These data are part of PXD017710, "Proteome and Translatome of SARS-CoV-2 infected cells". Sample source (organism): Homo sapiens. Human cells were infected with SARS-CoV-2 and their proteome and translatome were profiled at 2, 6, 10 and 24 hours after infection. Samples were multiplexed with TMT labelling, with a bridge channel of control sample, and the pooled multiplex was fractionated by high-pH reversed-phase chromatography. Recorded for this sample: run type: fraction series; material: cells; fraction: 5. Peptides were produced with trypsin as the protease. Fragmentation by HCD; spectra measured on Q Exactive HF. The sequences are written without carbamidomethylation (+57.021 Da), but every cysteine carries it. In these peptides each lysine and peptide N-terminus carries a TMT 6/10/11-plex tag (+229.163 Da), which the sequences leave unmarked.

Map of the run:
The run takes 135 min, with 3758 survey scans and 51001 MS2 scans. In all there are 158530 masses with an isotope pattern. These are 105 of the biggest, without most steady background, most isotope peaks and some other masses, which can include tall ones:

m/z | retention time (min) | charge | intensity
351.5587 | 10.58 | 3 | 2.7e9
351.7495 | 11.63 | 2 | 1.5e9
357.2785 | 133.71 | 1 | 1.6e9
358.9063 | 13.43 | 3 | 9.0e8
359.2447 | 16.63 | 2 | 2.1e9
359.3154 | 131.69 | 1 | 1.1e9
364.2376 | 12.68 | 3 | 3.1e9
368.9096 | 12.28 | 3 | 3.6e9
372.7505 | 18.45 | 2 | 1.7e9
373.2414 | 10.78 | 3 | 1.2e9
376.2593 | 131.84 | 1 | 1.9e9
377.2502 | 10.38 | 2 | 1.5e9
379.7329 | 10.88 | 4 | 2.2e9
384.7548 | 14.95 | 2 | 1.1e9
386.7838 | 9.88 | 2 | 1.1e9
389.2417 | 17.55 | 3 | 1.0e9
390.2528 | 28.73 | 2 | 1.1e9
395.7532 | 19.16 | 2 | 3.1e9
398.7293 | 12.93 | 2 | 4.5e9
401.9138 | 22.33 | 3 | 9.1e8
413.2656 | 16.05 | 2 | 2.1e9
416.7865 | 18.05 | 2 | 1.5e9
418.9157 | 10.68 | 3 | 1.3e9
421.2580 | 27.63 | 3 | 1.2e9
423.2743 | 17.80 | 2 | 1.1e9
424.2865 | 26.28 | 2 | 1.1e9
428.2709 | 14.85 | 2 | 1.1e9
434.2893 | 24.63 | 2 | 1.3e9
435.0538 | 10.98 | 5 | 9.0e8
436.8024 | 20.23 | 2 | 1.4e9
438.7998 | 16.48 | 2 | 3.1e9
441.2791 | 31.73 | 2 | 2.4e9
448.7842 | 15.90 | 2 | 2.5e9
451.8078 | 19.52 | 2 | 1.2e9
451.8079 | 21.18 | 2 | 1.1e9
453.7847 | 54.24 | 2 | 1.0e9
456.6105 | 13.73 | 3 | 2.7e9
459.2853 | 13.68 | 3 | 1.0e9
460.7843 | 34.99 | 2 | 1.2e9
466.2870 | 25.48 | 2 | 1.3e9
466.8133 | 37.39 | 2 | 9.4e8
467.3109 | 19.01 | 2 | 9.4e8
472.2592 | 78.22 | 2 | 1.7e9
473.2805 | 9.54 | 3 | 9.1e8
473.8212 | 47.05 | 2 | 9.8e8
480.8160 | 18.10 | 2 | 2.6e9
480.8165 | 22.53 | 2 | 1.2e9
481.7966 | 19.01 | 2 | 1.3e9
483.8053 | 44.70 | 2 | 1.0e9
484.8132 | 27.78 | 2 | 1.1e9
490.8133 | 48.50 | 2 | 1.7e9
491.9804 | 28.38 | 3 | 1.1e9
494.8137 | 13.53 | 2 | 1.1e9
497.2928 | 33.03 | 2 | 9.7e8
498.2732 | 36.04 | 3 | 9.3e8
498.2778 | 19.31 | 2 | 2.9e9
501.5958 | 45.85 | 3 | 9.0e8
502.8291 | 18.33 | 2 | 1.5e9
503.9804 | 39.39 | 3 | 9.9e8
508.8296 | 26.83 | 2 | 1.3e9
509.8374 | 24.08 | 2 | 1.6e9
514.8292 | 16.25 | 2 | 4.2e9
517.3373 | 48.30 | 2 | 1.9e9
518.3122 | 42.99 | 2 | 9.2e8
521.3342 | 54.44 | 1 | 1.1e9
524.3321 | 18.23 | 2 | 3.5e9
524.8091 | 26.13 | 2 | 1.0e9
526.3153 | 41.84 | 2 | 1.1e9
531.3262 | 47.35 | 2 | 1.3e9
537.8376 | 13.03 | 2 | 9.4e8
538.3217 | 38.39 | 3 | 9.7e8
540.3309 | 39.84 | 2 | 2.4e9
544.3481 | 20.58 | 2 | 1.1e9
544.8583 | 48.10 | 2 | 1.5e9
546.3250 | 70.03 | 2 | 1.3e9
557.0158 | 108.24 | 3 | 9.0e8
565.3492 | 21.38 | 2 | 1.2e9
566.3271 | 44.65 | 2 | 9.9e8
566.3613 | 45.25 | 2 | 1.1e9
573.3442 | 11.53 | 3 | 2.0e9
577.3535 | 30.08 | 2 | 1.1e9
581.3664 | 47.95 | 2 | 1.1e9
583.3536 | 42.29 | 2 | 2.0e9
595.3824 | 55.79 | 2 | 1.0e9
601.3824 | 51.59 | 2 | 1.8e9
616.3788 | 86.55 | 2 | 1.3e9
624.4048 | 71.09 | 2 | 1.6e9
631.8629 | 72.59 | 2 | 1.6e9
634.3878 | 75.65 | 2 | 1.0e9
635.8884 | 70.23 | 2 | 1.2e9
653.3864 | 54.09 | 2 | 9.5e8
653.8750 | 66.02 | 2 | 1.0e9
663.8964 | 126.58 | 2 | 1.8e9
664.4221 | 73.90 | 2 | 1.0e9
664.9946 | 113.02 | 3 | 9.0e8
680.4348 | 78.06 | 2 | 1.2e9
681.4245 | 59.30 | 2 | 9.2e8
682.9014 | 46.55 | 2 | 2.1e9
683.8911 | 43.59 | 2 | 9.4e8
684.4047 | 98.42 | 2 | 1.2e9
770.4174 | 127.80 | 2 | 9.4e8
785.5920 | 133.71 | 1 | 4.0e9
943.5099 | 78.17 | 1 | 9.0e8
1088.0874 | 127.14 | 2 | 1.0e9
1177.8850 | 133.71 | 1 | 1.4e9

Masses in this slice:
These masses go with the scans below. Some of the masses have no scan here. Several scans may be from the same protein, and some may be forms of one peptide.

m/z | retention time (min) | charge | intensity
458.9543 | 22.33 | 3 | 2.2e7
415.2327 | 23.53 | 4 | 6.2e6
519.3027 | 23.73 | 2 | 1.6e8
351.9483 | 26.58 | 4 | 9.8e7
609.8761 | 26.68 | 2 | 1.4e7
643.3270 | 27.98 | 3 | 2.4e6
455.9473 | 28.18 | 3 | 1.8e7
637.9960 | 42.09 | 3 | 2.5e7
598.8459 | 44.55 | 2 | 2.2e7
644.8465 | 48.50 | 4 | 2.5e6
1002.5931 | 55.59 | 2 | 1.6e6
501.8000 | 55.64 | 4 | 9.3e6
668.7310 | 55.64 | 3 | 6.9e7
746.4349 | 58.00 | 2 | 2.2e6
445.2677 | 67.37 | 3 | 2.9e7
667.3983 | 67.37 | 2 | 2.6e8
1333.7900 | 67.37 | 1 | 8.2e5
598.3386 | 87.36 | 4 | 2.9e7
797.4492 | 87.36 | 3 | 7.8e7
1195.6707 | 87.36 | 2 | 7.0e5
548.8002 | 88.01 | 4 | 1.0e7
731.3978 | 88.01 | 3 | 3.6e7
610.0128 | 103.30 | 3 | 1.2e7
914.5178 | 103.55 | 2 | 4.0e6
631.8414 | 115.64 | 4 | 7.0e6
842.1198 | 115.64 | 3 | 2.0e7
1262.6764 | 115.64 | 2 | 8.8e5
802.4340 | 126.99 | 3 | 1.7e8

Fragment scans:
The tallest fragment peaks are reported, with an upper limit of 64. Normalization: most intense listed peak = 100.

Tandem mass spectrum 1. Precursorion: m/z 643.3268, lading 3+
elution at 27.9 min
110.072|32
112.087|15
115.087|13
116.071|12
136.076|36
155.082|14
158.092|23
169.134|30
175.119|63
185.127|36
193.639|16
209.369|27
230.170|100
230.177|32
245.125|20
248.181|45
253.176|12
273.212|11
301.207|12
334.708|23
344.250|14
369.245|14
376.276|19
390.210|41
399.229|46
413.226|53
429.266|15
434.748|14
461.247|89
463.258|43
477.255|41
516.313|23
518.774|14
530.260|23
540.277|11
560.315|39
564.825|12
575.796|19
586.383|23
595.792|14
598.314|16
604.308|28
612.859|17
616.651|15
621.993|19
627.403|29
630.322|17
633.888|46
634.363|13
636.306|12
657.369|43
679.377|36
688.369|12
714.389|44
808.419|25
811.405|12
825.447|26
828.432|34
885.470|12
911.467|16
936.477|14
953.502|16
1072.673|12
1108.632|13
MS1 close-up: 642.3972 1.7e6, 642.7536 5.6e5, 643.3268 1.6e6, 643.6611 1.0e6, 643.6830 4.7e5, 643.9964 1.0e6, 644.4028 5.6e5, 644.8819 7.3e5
Putative peptide: RFYEQM[Oxidation]NGPVAGASR (prob. 99%)
From: Elongation factor 1-delta (EEF1D, P29692)
Matched peaks: 112.087 = immonium R-NH3, 136.076 = immonium Y, 155.082 = int GP, 158.092 = y1-NH3+, 175.119 = y1+, 193.639 = b1++, 230.170 = cleaved tag, 245.125 = y2-NH3+, 390.210 = y4+, 413.226 = b4++, 461.247 = y5+, 477.255 = b5++, 516.313 = b2-NH3+, 560.315 = y6+, 621.993 = prec-CH4SO+++, 636.306 = b8++, 657.369 = y7+, 679.377 = b3-NH3+, 714.389 = y8+, 808.419 = b4-NH3+, 811.405 = y9-NH3+, 825.447 = b4+, 828.432 = y9+, 911.467 = y10-CH4SO+, 936.477 = b5-NH3+, 953.502 = b5+

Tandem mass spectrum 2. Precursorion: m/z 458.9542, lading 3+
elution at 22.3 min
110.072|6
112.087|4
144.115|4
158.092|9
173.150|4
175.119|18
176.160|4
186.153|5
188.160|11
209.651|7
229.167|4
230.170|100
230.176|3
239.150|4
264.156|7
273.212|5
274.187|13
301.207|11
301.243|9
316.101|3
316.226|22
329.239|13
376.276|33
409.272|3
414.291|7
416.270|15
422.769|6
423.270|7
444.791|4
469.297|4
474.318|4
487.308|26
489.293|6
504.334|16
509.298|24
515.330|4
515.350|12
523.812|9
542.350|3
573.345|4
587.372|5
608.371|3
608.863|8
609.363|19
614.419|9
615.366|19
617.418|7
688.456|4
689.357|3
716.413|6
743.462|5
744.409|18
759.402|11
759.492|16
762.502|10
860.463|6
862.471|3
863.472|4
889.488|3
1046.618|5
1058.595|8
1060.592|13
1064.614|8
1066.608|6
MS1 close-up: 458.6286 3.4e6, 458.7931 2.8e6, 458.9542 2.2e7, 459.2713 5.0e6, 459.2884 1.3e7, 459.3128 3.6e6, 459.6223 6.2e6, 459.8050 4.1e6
Putative peptide: VSAQEVRK (prob. 98%)
From: Ezrin (EZR, P15311)
Matched peaks: 112.087 = immonium R-NH3, 230.170 = cleaved tag, 301.243 = a1+, 316.226 = y3++, 329.239 = b1+, 376.276 = y1+, 416.270 = b2+, 469.297 = b3-H2O+, 487.308 = b3+, 515.350 = y2-NH3+, 523.812 = y7++, 587.372 = a4+, 614.419 = y3-NH3+, 615.366 = b4+, 716.413 = a5+, 743.462 = y4-NH3+, 744.409 = b5+, 1046.618 = y7+

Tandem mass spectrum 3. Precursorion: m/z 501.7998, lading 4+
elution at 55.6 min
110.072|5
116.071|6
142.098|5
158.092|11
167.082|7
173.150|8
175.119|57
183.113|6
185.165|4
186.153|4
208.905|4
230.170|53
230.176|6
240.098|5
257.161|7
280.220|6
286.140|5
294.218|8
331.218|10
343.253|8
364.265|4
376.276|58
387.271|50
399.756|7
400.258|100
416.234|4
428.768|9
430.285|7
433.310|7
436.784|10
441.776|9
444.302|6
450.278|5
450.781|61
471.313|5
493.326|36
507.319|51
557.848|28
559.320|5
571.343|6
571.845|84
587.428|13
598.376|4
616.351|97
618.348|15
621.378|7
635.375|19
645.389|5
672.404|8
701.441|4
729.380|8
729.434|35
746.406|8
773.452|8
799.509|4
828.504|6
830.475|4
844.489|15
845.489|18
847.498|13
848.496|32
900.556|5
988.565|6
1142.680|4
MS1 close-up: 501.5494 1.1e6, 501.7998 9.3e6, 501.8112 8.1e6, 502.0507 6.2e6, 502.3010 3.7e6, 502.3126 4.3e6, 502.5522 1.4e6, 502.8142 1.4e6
Putative peptide: KPDTIEVQQMK (prob. 99%)
From: Ezrin (EZR, P15311) (or a close relative)
Matched peaks: 230.170 = cleaved tag, 294.218 = b1++, 376.276 = y1+, 400.258 = b3++, 441.776 = b4-H2O++, 450.781 = b4++, 507.319 = y2+, 571.845 = b6++, 587.428 = b1+, 618.348 = y3-NH3+, 621.378 = b7++, 635.375 = y3+, 746.406 = y4-NH3+, 799.509 = b3+, 900.556 = b4+, 1142.680 = b6+

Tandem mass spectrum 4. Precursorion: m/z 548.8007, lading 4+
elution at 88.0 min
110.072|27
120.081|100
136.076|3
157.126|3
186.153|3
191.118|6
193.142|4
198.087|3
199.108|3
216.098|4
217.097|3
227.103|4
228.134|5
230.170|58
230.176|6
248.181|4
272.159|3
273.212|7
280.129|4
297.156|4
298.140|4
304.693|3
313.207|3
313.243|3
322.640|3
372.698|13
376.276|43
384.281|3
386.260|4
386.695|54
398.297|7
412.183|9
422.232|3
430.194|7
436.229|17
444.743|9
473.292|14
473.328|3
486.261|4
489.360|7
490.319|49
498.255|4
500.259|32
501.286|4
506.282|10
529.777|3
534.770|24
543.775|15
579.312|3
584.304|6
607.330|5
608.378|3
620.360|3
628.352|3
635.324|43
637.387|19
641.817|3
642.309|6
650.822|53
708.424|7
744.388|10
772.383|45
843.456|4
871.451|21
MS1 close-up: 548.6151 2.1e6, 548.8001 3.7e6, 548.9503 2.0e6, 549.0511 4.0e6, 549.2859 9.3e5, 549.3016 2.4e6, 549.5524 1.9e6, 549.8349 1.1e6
Putative peptide: FEEHVQSVDIAAFNK (prob. 99%)
From: Elongation factor 1-delta (EEF1D, P29692)
Matched peaks: 110.072 = immonium H, 120.081 = immonium F, 198.087 = int QS-H2O, 216.098 = int QS, 228.134 = int VQ, 230.170 = cleaved tag, 376.276 = y1+, 386.695 = b4++, 430.194 = int QSVD, 436.229 = b5++, 473.292 = y2-NH3+, 490.319 = y2+, 500.259 = b6++, 506.282 = b2+, 534.770 = b7-H2O++, 543.775 = b7++, 584.304 = b8-H2O++, 607.330 = a3+, 620.360 = y3-NH3+, 635.324 = b3+, 637.387 = y3+, 641.817 = b9-H2O++, 642.309 = b9-NH3++, 650.822 = b9++, 708.424 = y4+, 744.388 = a4+, 772.383 = b4+, 843.456 = a5+, 871.451 = b5+

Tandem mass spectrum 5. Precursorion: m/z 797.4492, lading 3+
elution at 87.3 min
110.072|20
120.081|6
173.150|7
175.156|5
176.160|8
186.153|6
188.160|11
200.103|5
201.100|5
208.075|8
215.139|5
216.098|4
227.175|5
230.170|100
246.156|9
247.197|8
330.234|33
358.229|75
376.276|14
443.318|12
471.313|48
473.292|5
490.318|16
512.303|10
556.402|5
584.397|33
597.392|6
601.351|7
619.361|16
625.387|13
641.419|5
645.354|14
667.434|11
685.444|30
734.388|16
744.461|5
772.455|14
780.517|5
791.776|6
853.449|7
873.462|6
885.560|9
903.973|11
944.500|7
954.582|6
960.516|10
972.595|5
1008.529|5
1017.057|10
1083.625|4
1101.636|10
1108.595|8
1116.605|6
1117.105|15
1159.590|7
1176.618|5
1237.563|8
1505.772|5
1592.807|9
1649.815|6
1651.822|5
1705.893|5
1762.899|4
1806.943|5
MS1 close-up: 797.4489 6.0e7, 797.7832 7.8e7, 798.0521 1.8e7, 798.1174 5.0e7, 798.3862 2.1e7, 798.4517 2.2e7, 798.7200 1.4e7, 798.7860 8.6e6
Putative peptide: QLLTLSSELSQARDENK (prob. 99%)
From: Ezrin (EZR, P15311)
Matched peaks: 200.103 = int QA, 215.139 = int LT, 216.098 = int SQ, 227.175 = int LL, 230.170 = cleaved tag, 330.234 = a1+, 358.229 = b1+, 376.276 = y1+, 443.318 = a2+, 471.313 = b2+, 473.292 = y2-NH3+, 490.318 = y2+, 556.402 = a3+, 584.397 = b3+, 601.351 = y3-H2O+, 619.361 = y3+, 645.354 = y9++, 667.434 = b4-H2O+, 685.444 = b4+, 734.388 = y4+, 780.517 = b5-H2O+, 791.776 = prec-NH3+++, 853.449 = y13++, 873.462 = y5-NH3+, 885.560 = b6+, 903.973 = y14++, 944.500 = y6-NH3+, 954.582 = b7-H2O+, 960.516 = y15++, 972.595 = b7+, 1017.057 = y16++, 1083.625 = b8-H2O+, 1101.636 = b8+, 1159.590 = y8-NH3+, 1176.618 = y8+, 1505.772 = y11+, 1592.807 = y12+, 1705.893 = y13+, 1806.943 = y14+
Likely co-fragmented peptide: GPQLFHMDPSGTFVQCDAR, 3+, precursor 798.05. Ions: 246.156 = y2+, 512.303 = b3+, 625.387 = b4+, 772.455 = b5+, 1237.563 = y11+

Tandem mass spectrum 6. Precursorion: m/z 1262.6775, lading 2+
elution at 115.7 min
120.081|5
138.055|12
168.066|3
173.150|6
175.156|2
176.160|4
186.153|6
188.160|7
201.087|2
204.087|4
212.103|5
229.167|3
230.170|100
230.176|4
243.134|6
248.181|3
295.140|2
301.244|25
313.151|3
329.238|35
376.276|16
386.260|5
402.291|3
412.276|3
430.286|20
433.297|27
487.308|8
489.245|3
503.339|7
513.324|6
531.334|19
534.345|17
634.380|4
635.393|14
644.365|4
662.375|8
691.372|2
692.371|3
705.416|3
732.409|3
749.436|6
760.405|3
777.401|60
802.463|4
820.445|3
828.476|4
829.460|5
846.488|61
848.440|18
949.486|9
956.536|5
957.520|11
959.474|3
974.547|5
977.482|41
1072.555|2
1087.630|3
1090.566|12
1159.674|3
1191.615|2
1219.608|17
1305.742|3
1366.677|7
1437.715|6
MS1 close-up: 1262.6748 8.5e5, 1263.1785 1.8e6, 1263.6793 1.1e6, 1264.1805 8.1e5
Putative peptide: VTTMDAELEFAIQPNTTGK (prob. 99%)
From: Ezrin (EZR, P15311) (or a close relative)
Matched peaks: 120.081 = immonium F, 201.087 = int AE, 212.103 = int PN, 230.170 = cleaved tag, 243.134 = int EL, 295.140 = int PNT-H2O, 301.244 = a1+, 313.151 = int PNT, 329.238 = b1+, 376.276 = y1+, 402.291 = a2+, 412.276 = b2-H2O+, 430.286 = b2+, 433.297 = y2+, 503.339 = a3+, 513.324 = b3-H2O+, 531.334 = b3+, 534.345 = y3+, 634.380 = a4+, 635.393 = y4+, 644.365 = b4-H2O+, 662.375 = b4+, 732.409 = y5-NH3+, 749.436 = y5+, 777.401 = b5+, 820.445 = a6+, 828.476 = y6-H2O+, 829.460 = y6-NH3+, 846.488 = y6+, 848.440 = b6+, 949.486 = a7+, 956.536 = y7-H2O+, 957.520 = y7-NH3+, 959.474 = b7-H2O+, 974.547 = y7+, 977.482 = b7+, 1072.555 = b8-H2O+, 1087.630 = y8+, 1090.566 = b8+, 1191.615 = a9+, 1219.608 = b9+, 1305.742 = y10+, 1366.677 = b10+, 1437.715 = b11+

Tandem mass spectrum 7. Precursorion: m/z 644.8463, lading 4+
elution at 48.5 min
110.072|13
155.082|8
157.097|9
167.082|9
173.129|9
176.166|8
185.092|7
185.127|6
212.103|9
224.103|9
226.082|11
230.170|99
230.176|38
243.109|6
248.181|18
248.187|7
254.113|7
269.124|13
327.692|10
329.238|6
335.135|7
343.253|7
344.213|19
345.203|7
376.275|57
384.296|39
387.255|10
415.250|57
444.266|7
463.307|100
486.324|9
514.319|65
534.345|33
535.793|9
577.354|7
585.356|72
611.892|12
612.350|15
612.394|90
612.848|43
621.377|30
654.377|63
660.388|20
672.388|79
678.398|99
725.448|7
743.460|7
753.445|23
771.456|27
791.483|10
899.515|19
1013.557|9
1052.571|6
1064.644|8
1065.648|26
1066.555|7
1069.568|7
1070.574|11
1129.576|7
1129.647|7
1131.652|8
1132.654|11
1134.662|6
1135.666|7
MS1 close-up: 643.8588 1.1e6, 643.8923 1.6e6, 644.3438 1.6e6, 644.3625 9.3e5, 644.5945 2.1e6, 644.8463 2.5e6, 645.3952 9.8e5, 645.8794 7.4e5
Putative peptide: NAVASVQNGPGGGPSSSSIGSASK at M+2 (prob. 99%)
From: THO complex subunit 2 (THOC2, Q8NI27)
Matched peaks: 155.082 = int GP, 157.097 = int PS-CO, 167.082 = int PS-H2O, 185.092 = int PS, 212.103 = int GPG, 230.170 = cleaved tag, 243.109 = int QN, 269.124 = int NGP, 344.213 = b1+, 376.275 = y1+, 387.255 = a2+, 415.250 = b2+, 463.307 = y2+, 486.324 = a3+, 514.319 = b3+, 534.345 = y3+, 585.356 = b4+, 621.377 = y4+, 654.377 = b5-H2O+, 660.388 = y5-H2O+, 672.388 = b5+, 678.398 = y5+, 743.460 = a6+, 753.445 = b6-H2O+, 771.456 = b6+, 791.483 = y6+, 899.515 = b7+, 1013.557 = b8+, 1052.571 = y9+, 1070.574 = b9+

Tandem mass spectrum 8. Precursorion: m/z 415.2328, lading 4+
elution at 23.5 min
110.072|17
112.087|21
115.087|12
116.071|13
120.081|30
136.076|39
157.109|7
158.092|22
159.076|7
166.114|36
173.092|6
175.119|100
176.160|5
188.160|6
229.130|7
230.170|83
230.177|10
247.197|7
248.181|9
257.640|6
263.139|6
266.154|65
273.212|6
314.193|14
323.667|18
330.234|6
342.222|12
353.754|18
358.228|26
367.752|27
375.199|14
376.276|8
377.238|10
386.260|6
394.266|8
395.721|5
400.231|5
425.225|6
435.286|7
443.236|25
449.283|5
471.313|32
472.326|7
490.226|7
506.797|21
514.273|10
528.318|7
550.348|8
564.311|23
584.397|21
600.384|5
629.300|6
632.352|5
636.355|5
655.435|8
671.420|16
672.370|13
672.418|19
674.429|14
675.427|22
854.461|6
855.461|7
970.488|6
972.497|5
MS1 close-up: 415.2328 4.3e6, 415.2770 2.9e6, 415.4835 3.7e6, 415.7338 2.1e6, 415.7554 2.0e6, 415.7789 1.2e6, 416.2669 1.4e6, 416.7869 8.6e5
Putative peptide: FKYDDAERR (prob. 99%)
From: Elongation factor 1-delta (EEF1D, P29692)
Matched peaks: 112.087 = immonium R-NH3, 120.081 = immonium F, 136.076 = immonium Y, 157.109 = y1-H2O+, 158.092 = y1-NH3+, 166.114 = y2++, 175.119 = y1+, 230.170 = cleaved tag, 257.640 = y4-NH3++, 266.154 = y4++, 314.193 = y2-NH3+, 323.667 = y5++, 367.752 = b2++, 377.238 = b1+, 443.236 = y3-NH3+, 449.283 = b3++, 506.797 = b4++, 514.273 = y4-NH3+, 564.311 = b5++, 629.300 = y5-NH3+, 636.355 = int KYD

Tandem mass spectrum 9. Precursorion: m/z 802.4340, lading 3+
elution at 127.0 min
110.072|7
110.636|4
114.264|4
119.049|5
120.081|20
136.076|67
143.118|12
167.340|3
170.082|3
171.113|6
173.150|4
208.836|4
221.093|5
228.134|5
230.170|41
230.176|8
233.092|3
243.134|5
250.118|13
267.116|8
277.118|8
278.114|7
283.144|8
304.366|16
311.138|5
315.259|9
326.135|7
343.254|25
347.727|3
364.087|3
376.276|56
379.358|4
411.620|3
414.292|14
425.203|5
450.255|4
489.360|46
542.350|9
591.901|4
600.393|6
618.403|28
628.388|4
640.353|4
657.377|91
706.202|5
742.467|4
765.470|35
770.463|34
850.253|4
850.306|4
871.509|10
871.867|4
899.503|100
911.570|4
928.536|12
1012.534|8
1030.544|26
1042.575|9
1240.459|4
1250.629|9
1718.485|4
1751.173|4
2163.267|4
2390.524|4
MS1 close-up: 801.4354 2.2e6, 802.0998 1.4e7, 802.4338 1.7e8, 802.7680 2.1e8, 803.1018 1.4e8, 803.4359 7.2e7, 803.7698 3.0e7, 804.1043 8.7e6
Putative peptide: IAQDLEMYGINYFEIK (prob. 99%)
From: Ezrin (EZR, P15311)
Matched peaks: 120.081 = immonium F, 136.076 = immonium Y, 143.118 = int GI-CO, 171.113 = int GI, 221.093 = int YG, 228.134 = int IN, 230.170 = cleaved tag, 243.134 = int LE, 250.118 = int NY-CO, 277.118 = int FE, 278.114 = int NY, 283.144 = int YF-CO, 311.138 = int YF, 315.259 = a1+, 343.254 = b1+, 376.276 = y1+, 414.292 = b2+, 489.360 = y2+, 542.350 = b3+, 600.393 = y3-H2O+, 618.403 = y3+, 640.353 = b4-NH3+, 657.377 = b4+, 742.467 = a5+, 765.470 = y4+, 770.463 = b5+, 871.509 = a6+, 899.503 = b6+, 928.536 = y5+, 1012.534 = b7-H2O+, 1030.544 = b7+, 1042.575 = y6+, 1250.629 = b9+

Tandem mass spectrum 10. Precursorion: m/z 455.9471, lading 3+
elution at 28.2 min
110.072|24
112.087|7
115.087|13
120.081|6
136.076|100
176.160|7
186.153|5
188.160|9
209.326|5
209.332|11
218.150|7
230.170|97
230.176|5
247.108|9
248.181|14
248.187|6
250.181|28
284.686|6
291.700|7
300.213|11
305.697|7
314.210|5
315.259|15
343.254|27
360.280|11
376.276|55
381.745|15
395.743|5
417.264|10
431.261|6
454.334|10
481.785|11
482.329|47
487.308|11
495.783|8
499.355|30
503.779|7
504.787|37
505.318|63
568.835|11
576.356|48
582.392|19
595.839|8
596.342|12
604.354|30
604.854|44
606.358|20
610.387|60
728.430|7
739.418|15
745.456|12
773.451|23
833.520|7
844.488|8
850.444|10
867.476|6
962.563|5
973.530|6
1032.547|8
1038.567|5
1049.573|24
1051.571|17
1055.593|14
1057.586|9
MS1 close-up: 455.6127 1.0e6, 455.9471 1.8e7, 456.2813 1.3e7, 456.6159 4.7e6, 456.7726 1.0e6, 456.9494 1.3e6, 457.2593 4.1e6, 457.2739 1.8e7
Putative peptide: LRQYAEK (prob. 99%)
From: Elongation factor 1-delta (EEF1D, P29692)
Matched peaks: 112.087 = immonium R-NH3, 136.076 = immonium Y, 230.170 = cleaved tag, 250.181 = b2++, 305.697 = b3-NH3++, 314.210 = b3++, 315.259 = a1+, 343.254 = b1+, 376.276 = y1+, 395.743 = b4++, 431.261 = b5++, 482.329 = b2-NH3+, 487.308 = y2-H2O+, 495.783 = b6++, 499.355 = b2+, 503.779 = y6-NH3++, 505.318 = y2+, 576.356 = y3+, 610.387 = b3-NH3+, 739.418 = y4+, 773.451 = b4-NH3+, 844.488 = b5-NH3+, 850.444 = y5-NH3+, 867.476 = y5+, 973.530 = b6-NH3+

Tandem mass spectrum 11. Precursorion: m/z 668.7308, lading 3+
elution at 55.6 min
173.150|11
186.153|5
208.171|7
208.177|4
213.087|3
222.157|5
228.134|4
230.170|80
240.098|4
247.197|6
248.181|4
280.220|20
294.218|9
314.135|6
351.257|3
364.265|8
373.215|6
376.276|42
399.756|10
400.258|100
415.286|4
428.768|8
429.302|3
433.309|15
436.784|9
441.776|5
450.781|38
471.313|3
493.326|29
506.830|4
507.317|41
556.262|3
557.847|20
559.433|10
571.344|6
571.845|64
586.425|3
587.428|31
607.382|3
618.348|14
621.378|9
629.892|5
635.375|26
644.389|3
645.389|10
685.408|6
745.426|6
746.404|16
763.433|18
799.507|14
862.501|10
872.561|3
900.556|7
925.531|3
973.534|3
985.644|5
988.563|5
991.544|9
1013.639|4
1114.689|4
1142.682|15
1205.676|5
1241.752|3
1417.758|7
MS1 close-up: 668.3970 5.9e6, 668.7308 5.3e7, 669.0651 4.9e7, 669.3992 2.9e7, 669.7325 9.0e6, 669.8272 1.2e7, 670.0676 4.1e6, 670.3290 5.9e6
Same neutral mass as scan 3, at another charge and at about the same time. Recurring here: scan 3's b4+, b4++, b6+, b6++, b7++, y1+, y2+ and y3+.
Putative peptide: KPDTIEVQQMK (prob. 99%)
From: Ezrin (EZR, P15311) (or a close relative)
Matched peaks: 213.087 = int PD, 228.134 = int VQ, 230.170 = cleaved tag, 294.218 = b1++, 314.135 = int PDT, 376.276 = y1+, 400.258 = b3++, 441.776 = b4-H2O++, 450.781 = b4++, 507.317 = y2+, 556.262 = int PDTIE, 559.433 = a1+, 571.845 = b6++, 587.428 = b1+, 618.348 = y3-NH3+, 621.378 = b7++, 635.375 = y3+, 685.408 = b8++, 745.426 = y4-H2O+, 746.404 = y4-NH3+, 763.433 = y4+, 799.507 = b3+, 862.501 = y5+, 872.561 = a4+, 900.556 = b4+, 973.534 = y6-H2O+, 985.644 = a5+, 991.544 = y6+, 1013.639 = b5+, 1114.689 = a6+, 1142.682 = b6+, 1205.676 = y8+, 1241.752 = b7+, 1417.758 = y10+

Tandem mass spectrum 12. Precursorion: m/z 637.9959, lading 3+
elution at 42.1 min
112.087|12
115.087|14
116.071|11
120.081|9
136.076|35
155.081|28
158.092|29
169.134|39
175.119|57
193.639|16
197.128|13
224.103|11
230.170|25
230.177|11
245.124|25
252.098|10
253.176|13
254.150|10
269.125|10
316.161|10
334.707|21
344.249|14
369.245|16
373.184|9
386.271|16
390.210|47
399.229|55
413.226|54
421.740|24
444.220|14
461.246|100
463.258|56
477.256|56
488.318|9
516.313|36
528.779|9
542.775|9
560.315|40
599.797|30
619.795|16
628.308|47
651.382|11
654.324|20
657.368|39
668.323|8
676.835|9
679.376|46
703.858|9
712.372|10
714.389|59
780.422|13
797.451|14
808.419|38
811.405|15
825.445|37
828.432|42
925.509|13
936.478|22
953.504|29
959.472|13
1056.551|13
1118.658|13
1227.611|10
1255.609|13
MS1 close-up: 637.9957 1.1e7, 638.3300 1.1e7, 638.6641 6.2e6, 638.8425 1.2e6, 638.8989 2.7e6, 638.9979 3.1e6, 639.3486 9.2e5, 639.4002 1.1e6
Against scan 1, the neutral mass is about 15.99 Da lighter. Shared peaks include scan 1's b5++, y1+, y4+, y5+, y6+, y7+, y8+ and y9+. Shifted by that mass, divided by the ion's charge: scan 1's b8++ to 628.308.
Putative peptide: RFYEQMNGPVAGASR (prob. 99%)
From: Elongation factor 1-delta (EEF1D, P29692)
Matched peaks: 112.087 = immonium R-NH3, 120.081 = immonium F, 136.076 = immonium Y, 155.081 = int GP, 158.092 = y1-NH3+, 169.134 = int PV-CO, 175.119 = y1+, 193.639 = b1++, 197.128 = int PV, 230.170 = cleaved tag, 245.124 = y2-NH3+, 254.150 = int GPV, 269.125 = int NGP, 316.161 = y3-NH3+, 373.184 = y4-NH3+, 386.271 = b1+, 390.210 = y4+, 413.226 = b4++, 444.220 = y5-NH3+, 461.246 = y5+, 477.256 = b5++, 516.313 = b2-NH3+, 542.775 = b6++, 560.315 = y6+, 599.797 = b7++, 619.795 = b8-NH3++, 628.308 = b8++, 657.368 = y7+, 668.323 = b9-NH3++, 676.835 = b9++, 679.376 = b3-NH3+, 714.389 = y8+, 797.451 = a4+, 808.419 = b4-NH3+, 811.405 = y9-NH3+, 825.445 = b4+, 828.432 = y9+, 925.509 = a5+, 936.478 = b5-NH3+, 953.504 = b5+, 959.472 = y10+, 1227.611 = a8+, 1255.609 = b8+

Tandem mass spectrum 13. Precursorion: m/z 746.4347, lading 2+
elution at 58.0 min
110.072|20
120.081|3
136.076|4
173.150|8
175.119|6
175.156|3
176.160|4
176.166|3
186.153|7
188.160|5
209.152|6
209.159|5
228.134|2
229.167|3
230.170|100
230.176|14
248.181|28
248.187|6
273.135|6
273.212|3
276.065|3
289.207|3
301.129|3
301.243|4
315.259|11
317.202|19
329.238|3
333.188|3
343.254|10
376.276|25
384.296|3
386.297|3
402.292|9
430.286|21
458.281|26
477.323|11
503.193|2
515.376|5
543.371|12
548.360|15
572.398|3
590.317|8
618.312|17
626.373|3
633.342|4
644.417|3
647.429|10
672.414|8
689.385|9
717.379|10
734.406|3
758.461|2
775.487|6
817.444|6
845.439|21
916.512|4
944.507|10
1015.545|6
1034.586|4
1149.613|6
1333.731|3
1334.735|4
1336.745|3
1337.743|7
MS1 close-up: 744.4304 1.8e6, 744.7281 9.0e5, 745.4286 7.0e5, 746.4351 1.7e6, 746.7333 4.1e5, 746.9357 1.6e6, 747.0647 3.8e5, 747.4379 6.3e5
Putative peptide: IDCVQVATK (prob. 99%)
From: Receptor-type tyrosine-protein phosphatase mu (PTPRM, P28827)
Matched peaks: 230.170 = cleaved tag, 315.259 = a1+, 343.254 = b1+, 376.276 = y1+, 430.286 = a2+, 458.281 = b2+, 477.323 = y2+, 503.193 = int DCVQ, 548.360 = y3+, 590.317 = a3+, 618.312 = b3+, 647.429 = y4+, 689.385 = a4+, 717.379 = b4+, 758.461 = y5-NH3+, 775.487 = y5+, 817.444 = a5+, 845.439 = b5+, 916.512 = a6+, 944.507 = b6+, 1015.545 = b7+, 1034.586 = y7+, 1149.613 = y8+

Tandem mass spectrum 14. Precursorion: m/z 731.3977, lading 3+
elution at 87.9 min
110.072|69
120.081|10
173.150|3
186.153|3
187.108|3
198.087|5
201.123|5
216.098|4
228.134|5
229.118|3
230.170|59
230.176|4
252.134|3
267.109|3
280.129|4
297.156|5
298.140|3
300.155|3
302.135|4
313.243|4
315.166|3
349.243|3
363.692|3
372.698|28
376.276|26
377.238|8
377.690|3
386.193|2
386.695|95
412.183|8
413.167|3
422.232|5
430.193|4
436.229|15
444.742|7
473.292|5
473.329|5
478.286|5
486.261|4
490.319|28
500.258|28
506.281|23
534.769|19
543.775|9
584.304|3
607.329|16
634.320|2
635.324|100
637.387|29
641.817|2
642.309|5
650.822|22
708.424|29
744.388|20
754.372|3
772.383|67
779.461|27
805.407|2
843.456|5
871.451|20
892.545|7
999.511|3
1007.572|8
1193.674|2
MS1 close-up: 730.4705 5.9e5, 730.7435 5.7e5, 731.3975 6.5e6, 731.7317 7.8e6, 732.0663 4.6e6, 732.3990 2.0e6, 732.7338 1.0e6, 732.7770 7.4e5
The same neutral mass as scan 4, at another charge and at about the same time. The peaks in common include that scan's b5++, b6++, b7++, b9++, y1+, y2+, y3+ and y4+.
Putative peptide: FEEHVQSVDIAAFNK (prob. 99%)
From: Elongation factor 1-delta (EEF1D, P29692)
Matched peaks: 110.072 = immonium H, 120.081 = immonium F, 187.108 = int SV, 198.087 = int QS-H2O, 201.123 = int DI-CO, 216.098 = int QS, 228.134 = int VQ, 229.118 = int DI, 230.170 = cleaved tag, 267.109 = int EH, 297.156 = int VQS-H2O, 300.155 = int DIA, 302.135 = int SVD, 315.166 = int VQS, 349.243 = a1+, 376.276 = y1+, 377.238 = b1+, 377.690 = b4-H2O++, 386.695 = b4++, 430.193 = int QSVD, 436.229 = b5++, 473.292 = y2-NH3+, 478.286 = a2+, 490.319 = y2+, 500.258 = b6++, 506.281 = b2+, 534.769 = b7-H2O++, 543.775 = b7++, 584.304 = b8-H2O++, 607.329 = a3+, 635.324 = b3+, 637.387 = y3+, 641.817 = b9-H2O++, 642.309 = b9-NH3++, 650.822 = b9++, 708.424 = y4+, 744.388 = a4+, 754.372 = b4-H2O+, 772.383 = b4+, 779.461 = y5+, 843.456 = a5+, 871.451 = b5+, 892.545 = y6+, 999.511 = b6+, 1007.572 = y7+, 1193.674 = y9+

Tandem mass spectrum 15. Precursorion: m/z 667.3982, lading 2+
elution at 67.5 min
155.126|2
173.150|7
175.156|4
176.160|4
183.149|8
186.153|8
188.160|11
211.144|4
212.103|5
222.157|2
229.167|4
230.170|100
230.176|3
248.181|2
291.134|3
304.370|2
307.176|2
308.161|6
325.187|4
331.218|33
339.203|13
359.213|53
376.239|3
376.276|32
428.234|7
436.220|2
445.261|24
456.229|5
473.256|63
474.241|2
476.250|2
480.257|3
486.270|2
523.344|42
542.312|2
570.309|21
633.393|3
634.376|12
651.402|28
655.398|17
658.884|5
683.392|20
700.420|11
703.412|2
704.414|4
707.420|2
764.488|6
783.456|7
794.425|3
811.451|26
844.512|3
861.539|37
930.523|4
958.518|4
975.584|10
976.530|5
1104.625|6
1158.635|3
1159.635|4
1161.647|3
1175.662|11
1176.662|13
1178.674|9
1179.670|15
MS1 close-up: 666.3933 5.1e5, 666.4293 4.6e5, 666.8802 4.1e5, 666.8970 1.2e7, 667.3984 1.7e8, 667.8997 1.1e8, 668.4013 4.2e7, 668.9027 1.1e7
Putative peptide: ENPLQFK (prob. 99%)
From: Ezrin (EZR, P15311) (or a close relative)
Matched peaks: 183.149 = int PL-CO, 211.144 = int PL, 212.103 = int NP, 230.170 = cleaved tag, 325.187 = int NPL, 331.218 = a1+, 339.203 = int PLQ, 359.213 = b1+, 376.276 = y1+, 445.261 = a2+, 456.229 = b2-NH3+, 473.256 = b2+, 486.270 = int PLQF, 523.344 = y2+, 542.312 = a3+, 570.309 = b3+, 633.393 = y3-H2O+, 634.376 = y3-NH3+, 651.402 = y3+, 655.398 = a4+, 658.884 = prec-NH3++, 683.392 = b4+, 764.488 = y4+, 783.456 = a5+, 794.425 = b5-NH3+, 811.451 = b5+, 844.512 = y5-NH3+, 861.539 = y5+, 930.523 = a6+, 958.518 = b6+, 975.584 = y6+

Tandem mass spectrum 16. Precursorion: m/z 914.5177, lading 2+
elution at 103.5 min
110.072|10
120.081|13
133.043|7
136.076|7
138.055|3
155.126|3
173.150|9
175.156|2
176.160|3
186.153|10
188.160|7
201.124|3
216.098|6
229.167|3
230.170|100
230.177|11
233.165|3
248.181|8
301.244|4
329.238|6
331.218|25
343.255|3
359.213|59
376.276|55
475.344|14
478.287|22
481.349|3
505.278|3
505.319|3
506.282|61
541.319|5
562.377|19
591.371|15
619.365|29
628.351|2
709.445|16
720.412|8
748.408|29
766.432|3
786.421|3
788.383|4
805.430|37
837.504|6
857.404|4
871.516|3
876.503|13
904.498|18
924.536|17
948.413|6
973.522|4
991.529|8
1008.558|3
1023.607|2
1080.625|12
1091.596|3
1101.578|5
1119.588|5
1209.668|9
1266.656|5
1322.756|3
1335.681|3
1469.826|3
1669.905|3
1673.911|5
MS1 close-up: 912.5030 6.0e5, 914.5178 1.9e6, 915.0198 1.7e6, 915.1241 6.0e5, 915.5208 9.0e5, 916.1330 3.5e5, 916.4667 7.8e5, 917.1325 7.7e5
Putative peptide: EFIEGVSQFSVK (prob. 99%)
From: Calcineurin subunit B type 1 (PPP3R1, P63098)
Matched peaks: 120.081 = immonium F, 216.098 = int SQ, 230.170 = cleaved tag, 331.218 = a1+, 359.213 = b1+, 376.276 = y1+, 475.344 = y2+, 478.287 = a2+, 506.282 = b2+, 562.377 = y3+, 591.371 = a3+, 619.365 = b3+, 709.445 = y4+, 720.412 = a4+, 748.408 = b4+, 805.430 = b5+, 837.504 = y5+, 876.503 = a6+, 904.498 = b6+, 924.536 = y6+, 973.522 = b7-H2O+, 991.529 = b7+, 1023.607 = y7+, 1080.625 = y8+, 1091.596 = a8+, 1101.578 = b8-H2O+, 1119.588 = b8+, 1209.668 = y9+, 1266.656 = b9+, 1322.756 = y10+, 1335.681 = b10-H2O+, 1469.826 = y11+

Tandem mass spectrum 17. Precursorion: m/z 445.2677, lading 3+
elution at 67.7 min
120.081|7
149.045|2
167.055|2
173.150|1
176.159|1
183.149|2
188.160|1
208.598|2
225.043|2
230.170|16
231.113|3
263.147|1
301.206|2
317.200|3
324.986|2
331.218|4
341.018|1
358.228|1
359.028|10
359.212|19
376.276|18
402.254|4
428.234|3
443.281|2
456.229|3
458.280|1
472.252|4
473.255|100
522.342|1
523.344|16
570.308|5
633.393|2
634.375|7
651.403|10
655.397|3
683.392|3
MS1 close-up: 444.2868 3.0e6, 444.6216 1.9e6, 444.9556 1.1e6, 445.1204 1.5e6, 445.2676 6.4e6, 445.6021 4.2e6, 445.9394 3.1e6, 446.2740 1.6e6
The same neutral mass as scan 15, at another charge and at about the same time. Recurring here: that scan's b1+, b2+, b3+, b4+, y1+, y2+ and y3+.
Putative peptide: ENPLQFK (prob. 99%)
From: Ezrin (EZR, P15311) (or a close relative)
Matched peaks: 120.081 = immonium F, 230.170 = cleaved tag, 331.218 = a1+, 359.212 = b1+, 376.276 = y1+, 456.229 = b2-NH3+, 473.255 = b2+, 523.344 = y2+, 570.308 = b3+, 633.393 = y3-H2O+, 634.375 = y3-NH3+, 651.403 = y3+, 655.397 = a4+, 683.392 = b4+

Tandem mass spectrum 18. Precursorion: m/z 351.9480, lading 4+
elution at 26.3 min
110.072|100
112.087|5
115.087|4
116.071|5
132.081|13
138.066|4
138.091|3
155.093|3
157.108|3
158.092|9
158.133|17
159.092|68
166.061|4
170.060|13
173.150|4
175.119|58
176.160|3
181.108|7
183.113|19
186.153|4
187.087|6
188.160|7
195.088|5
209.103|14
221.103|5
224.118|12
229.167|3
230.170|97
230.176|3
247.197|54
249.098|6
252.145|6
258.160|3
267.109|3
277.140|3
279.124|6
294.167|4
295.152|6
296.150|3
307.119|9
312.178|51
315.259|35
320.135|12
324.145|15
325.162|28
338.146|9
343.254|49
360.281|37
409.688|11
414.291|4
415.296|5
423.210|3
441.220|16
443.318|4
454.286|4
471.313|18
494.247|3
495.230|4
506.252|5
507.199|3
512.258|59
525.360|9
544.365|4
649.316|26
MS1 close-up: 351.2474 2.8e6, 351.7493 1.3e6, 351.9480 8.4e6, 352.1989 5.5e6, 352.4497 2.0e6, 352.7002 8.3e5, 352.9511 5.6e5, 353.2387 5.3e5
Putative peptide: IQVWHAEHR (prob. 99%)
From: Ezrin (EZR, P15311)
Matched peaks: 110.072 = immonium H, 112.087 = immonium R-NH3, 157.108 = y1-H2O+, 158.092 = y1-NH3+, 159.092 = immonium W, 175.119 = y1+, 181.108 = int HA-CO, 209.103 = int HA, 230.170 = cleaved tag, 249.098 = int EH-H2O, 267.109 = int EH, 294.167 = y2-H2O+, 295.152 = y2-NH3+, 296.150 = int WH-CO, 312.178 = y2+, 315.259 = a1+, 320.135 = int HAE-H2O, 324.145 = int WH, 325.162 = y5++, 338.146 = int HAE, 343.254 = b1+, 409.688 = y6-NH3++, 423.210 = y3-H2O+, 441.220 = y3+, 443.318 = a2+, 454.286 = b2-NH3+, 471.313 = b2+, 494.247 = y4-H2O+, 495.230 = y4-NH3+, 512.258 = y4+, 649.316 = y5+

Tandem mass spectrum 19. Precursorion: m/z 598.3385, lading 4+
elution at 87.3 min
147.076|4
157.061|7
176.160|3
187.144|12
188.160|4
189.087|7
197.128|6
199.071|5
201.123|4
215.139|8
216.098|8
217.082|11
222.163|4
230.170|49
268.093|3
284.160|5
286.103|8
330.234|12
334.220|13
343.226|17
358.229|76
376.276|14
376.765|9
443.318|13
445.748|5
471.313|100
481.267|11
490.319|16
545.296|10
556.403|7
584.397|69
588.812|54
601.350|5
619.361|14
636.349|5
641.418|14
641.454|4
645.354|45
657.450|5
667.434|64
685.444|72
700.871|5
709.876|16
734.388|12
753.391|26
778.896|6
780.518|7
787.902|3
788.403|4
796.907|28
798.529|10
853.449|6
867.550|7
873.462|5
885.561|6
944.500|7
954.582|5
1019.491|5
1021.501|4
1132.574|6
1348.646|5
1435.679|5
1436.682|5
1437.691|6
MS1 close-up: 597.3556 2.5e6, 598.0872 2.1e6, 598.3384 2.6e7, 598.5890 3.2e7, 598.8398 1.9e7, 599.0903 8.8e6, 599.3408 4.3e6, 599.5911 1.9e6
The same neutral mass as scan 5, in a different charge state and at about the same time. Shared peaks include scan 5's b4+, b6+, y1+, y2+, y3+, y4+, y9++ and y13++.
Putative peptide: QLLTLSSELSQARDENK (prob. 99%)
From: Ezrin (EZR, P15311)
Matched peaks: 187.144 = int LT-CO, 189.087 = int SE-CO, 197.128 = int LT-H2O, 199.071 = int SE-H2O, 201.123 = int LS, 215.139 = int LT, 216.098 = int SQ, 217.082 = int SE, 230.170 = cleaved tag, 330.234 = a1+, 358.229 = b1+, 376.276 = y1+, 443.318 = a2+, 445.748 = y5++, 471.313 = b2+, 481.267 = y6++, 490.319 = y2+, 545.296 = y7++, 556.403 = a3+, 584.397 = b3+, 588.812 = y8++, 601.350 = y3-H2O+, 619.361 = y3+, 636.349 = y9-H2O++, 645.354 = y9++, 657.450 = a4+, 667.434 = b4-H2O+, 685.444 = b4+, 700.871 = y10-H2O++, 709.876 = y10++, 734.388 = y4+, 753.391 = y11++, 780.518 = b5-H2O+, 787.902 = y12-H2O++, 788.403 = y12-H2O++ isotope, 796.907 = y12++, 798.529 = b5+, 853.449 = y13++, 867.550 = b6-H2O+, 873.462 = y5-NH3+, 885.561 = b6+, 944.500 = y6-NH3+, 954.582 = b7-H2O+

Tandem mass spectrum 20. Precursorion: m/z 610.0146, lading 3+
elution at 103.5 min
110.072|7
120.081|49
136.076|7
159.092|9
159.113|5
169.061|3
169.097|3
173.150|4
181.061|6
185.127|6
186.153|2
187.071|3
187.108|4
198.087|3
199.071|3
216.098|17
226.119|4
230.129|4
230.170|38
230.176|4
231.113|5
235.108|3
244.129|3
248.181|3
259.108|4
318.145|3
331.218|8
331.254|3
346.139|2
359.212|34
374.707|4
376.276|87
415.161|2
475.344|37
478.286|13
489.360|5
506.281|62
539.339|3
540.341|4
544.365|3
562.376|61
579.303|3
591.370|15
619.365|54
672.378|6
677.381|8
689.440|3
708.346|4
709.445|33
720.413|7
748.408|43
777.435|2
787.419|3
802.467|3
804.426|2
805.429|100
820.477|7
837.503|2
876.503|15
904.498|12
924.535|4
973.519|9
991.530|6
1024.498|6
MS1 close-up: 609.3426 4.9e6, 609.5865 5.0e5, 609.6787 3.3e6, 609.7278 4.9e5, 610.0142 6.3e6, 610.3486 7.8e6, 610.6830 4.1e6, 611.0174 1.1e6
Same neutral mass as scan 16, in a different charge state and at about the same time. The peaks in common include that scan's b6+, b7+, y1+, y2+, y3+, y4+, y5+ and y6+.
Putative peptide: EFIEGVSQFSVK (prob. 99%)
From: Calcineurin subunit B type 1 (PPP3R1, P63098)
Matched peaks: 120.081 = immonium F, 159.113 = int VS-CO, 169.061 = int EG-H2O, 169.097 = int VS-H2O, 187.071 = int EG, 187.108 = int VS, 198.087 = int SQ-H2O, 216.098 = int SQ, 226.119 = int GVS-H2O, 230.170 = cleaved tag, 235.108 = int FS, 244.129 = int GVS, 331.218 = a1+, 359.212 = b1+, 376.276 = y1+, 475.344 = y2+, 478.286 = a2+, 506.281 = b2+, 544.365 = y3-H2O+, 562.376 = y3+, 591.370 = a3+, 619.365 = b3+, 709.445 = y4+, 720.413 = a4+, 748.408 = b4+, 777.435 = a5+, 787.419 = b5-H2O+, 805.429 = b5+, 820.477 = y5-NH3+, 837.503 = y5+, 876.503 = a6+, 904.498 = b6+, 924.535 = y6+, 973.519 = b7-H2O+, 991.530 = b7+

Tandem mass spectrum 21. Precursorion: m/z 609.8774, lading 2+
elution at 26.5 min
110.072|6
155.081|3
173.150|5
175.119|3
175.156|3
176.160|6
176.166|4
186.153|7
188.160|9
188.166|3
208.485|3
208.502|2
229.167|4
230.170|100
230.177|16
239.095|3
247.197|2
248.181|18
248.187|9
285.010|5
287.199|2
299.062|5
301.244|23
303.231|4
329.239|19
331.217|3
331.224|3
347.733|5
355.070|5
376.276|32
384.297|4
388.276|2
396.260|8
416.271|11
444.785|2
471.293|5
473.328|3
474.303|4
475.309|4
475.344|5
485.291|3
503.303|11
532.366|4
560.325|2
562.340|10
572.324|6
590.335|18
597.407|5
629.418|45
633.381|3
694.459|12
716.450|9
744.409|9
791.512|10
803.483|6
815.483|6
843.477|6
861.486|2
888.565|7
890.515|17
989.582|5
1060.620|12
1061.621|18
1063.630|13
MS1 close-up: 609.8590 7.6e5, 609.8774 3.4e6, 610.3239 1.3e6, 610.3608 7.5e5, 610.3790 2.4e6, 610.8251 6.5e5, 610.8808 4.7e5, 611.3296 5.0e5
Putative peptide: VSSSPGVK (prob. 99%)
From: ETS-related transcription factor Elf-1 (ELF1, P32519)
Matched peaks: 230.170 = cleaved tag, 301.244 = a1+, 329.239 = b1+, 376.276 = y1+, 388.276 = a2+, 416.271 = b2+, 475.309 = a3+, 475.344 = y2+, 485.291 = b3-H2O+, 503.303 = b3+, 532.366 = y3+, 562.340 = a4+, 572.324 = b4-H2O+, 590.335 = b4+, 629.418 = y4+, 716.450 = y5+, 744.409 = b6+, 803.483 = y6+, 815.483 = a7+, 843.477 = b7+, 890.515 = y7+

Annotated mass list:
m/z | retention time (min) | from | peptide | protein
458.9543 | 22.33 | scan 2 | VSAQEVRK | EZR
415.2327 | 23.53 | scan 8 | FKYDDAERR | EEF1D
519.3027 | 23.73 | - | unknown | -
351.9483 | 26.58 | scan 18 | IQVWHAEHR | EZR
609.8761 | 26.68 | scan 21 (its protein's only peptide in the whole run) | VSSSPGVK | ELF1 (rests on one peptide)
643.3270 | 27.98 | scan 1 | RFYEQM[Oxidation]NGPVAGASR | EEF1D
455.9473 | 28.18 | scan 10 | LRQYAEK | EEF1D
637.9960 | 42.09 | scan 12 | RFYEQMNGPVAGASR | EEF1D
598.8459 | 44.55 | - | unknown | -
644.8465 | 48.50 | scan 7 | NAVASVQNGPGGGPSSSSIGSASK at M+2 | THOC2
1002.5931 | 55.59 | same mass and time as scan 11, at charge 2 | KPDTIEVQQMK | EZR (or a close relative)
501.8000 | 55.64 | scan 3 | KPDTIEVQQMK | EZR (or a close relative)
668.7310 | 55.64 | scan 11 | KPDTIEVQQMK | EZR (or a close relative)
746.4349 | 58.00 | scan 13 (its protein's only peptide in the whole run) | IDCVQVATK | PTPRM (rests on one peptide)
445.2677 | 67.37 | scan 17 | ENPLQFK | EZR (or a close relative)
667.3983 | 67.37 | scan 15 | ENPLQFK | EZR (or a close relative)
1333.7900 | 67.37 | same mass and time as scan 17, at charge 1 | ENPLQFK | EZR (or a close relative)
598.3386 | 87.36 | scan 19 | QLLTLSSELSQARDENK | EZR
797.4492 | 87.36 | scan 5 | QLLTLSSELSQARDENK | EZR
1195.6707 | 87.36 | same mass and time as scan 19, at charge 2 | QLLTLSSELSQARDENK | EZR
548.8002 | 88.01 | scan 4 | FEEHVQSVDIAAFNK | EEF1D
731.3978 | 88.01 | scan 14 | FEEHVQSVDIAAFNK | EEF1D
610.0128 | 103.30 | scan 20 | EFIEGVSQFSVK | PPP3R1
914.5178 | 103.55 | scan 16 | EFIEGVSQFSVK | PPP3R1
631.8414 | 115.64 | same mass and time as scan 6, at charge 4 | VTTMDAELEFAIQPNTTGK | EZR (or a close relative)
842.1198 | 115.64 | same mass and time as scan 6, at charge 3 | VTTMDAELEFAIQPNTTGK | EZR (or a close relative)
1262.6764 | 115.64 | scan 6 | VTTMDAELEFAIQPNTTGK | EZR (or a close relative)
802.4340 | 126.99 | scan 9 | IAQDLEMYGINYFEIK | EZR

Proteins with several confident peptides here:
- Scans 1, 4, 8, 10, 12 and 14: 4 peptides of Elongation factor 1-delta (EEF1D, P29692). These scans cover residues 16-38, 179-185 and 266-280 of its 281 residues.
- Scans 2, 3, 5, 6, 9, 11, 15, 17, 18 and 19: 7 peptides of Ezrin (EZR, P15311). These scans cover residues 9-27, 65-79, 172-180, 194-209, 296-306 and 530-546 of its 586 residues. 3 of the peptides could also come from a close relative.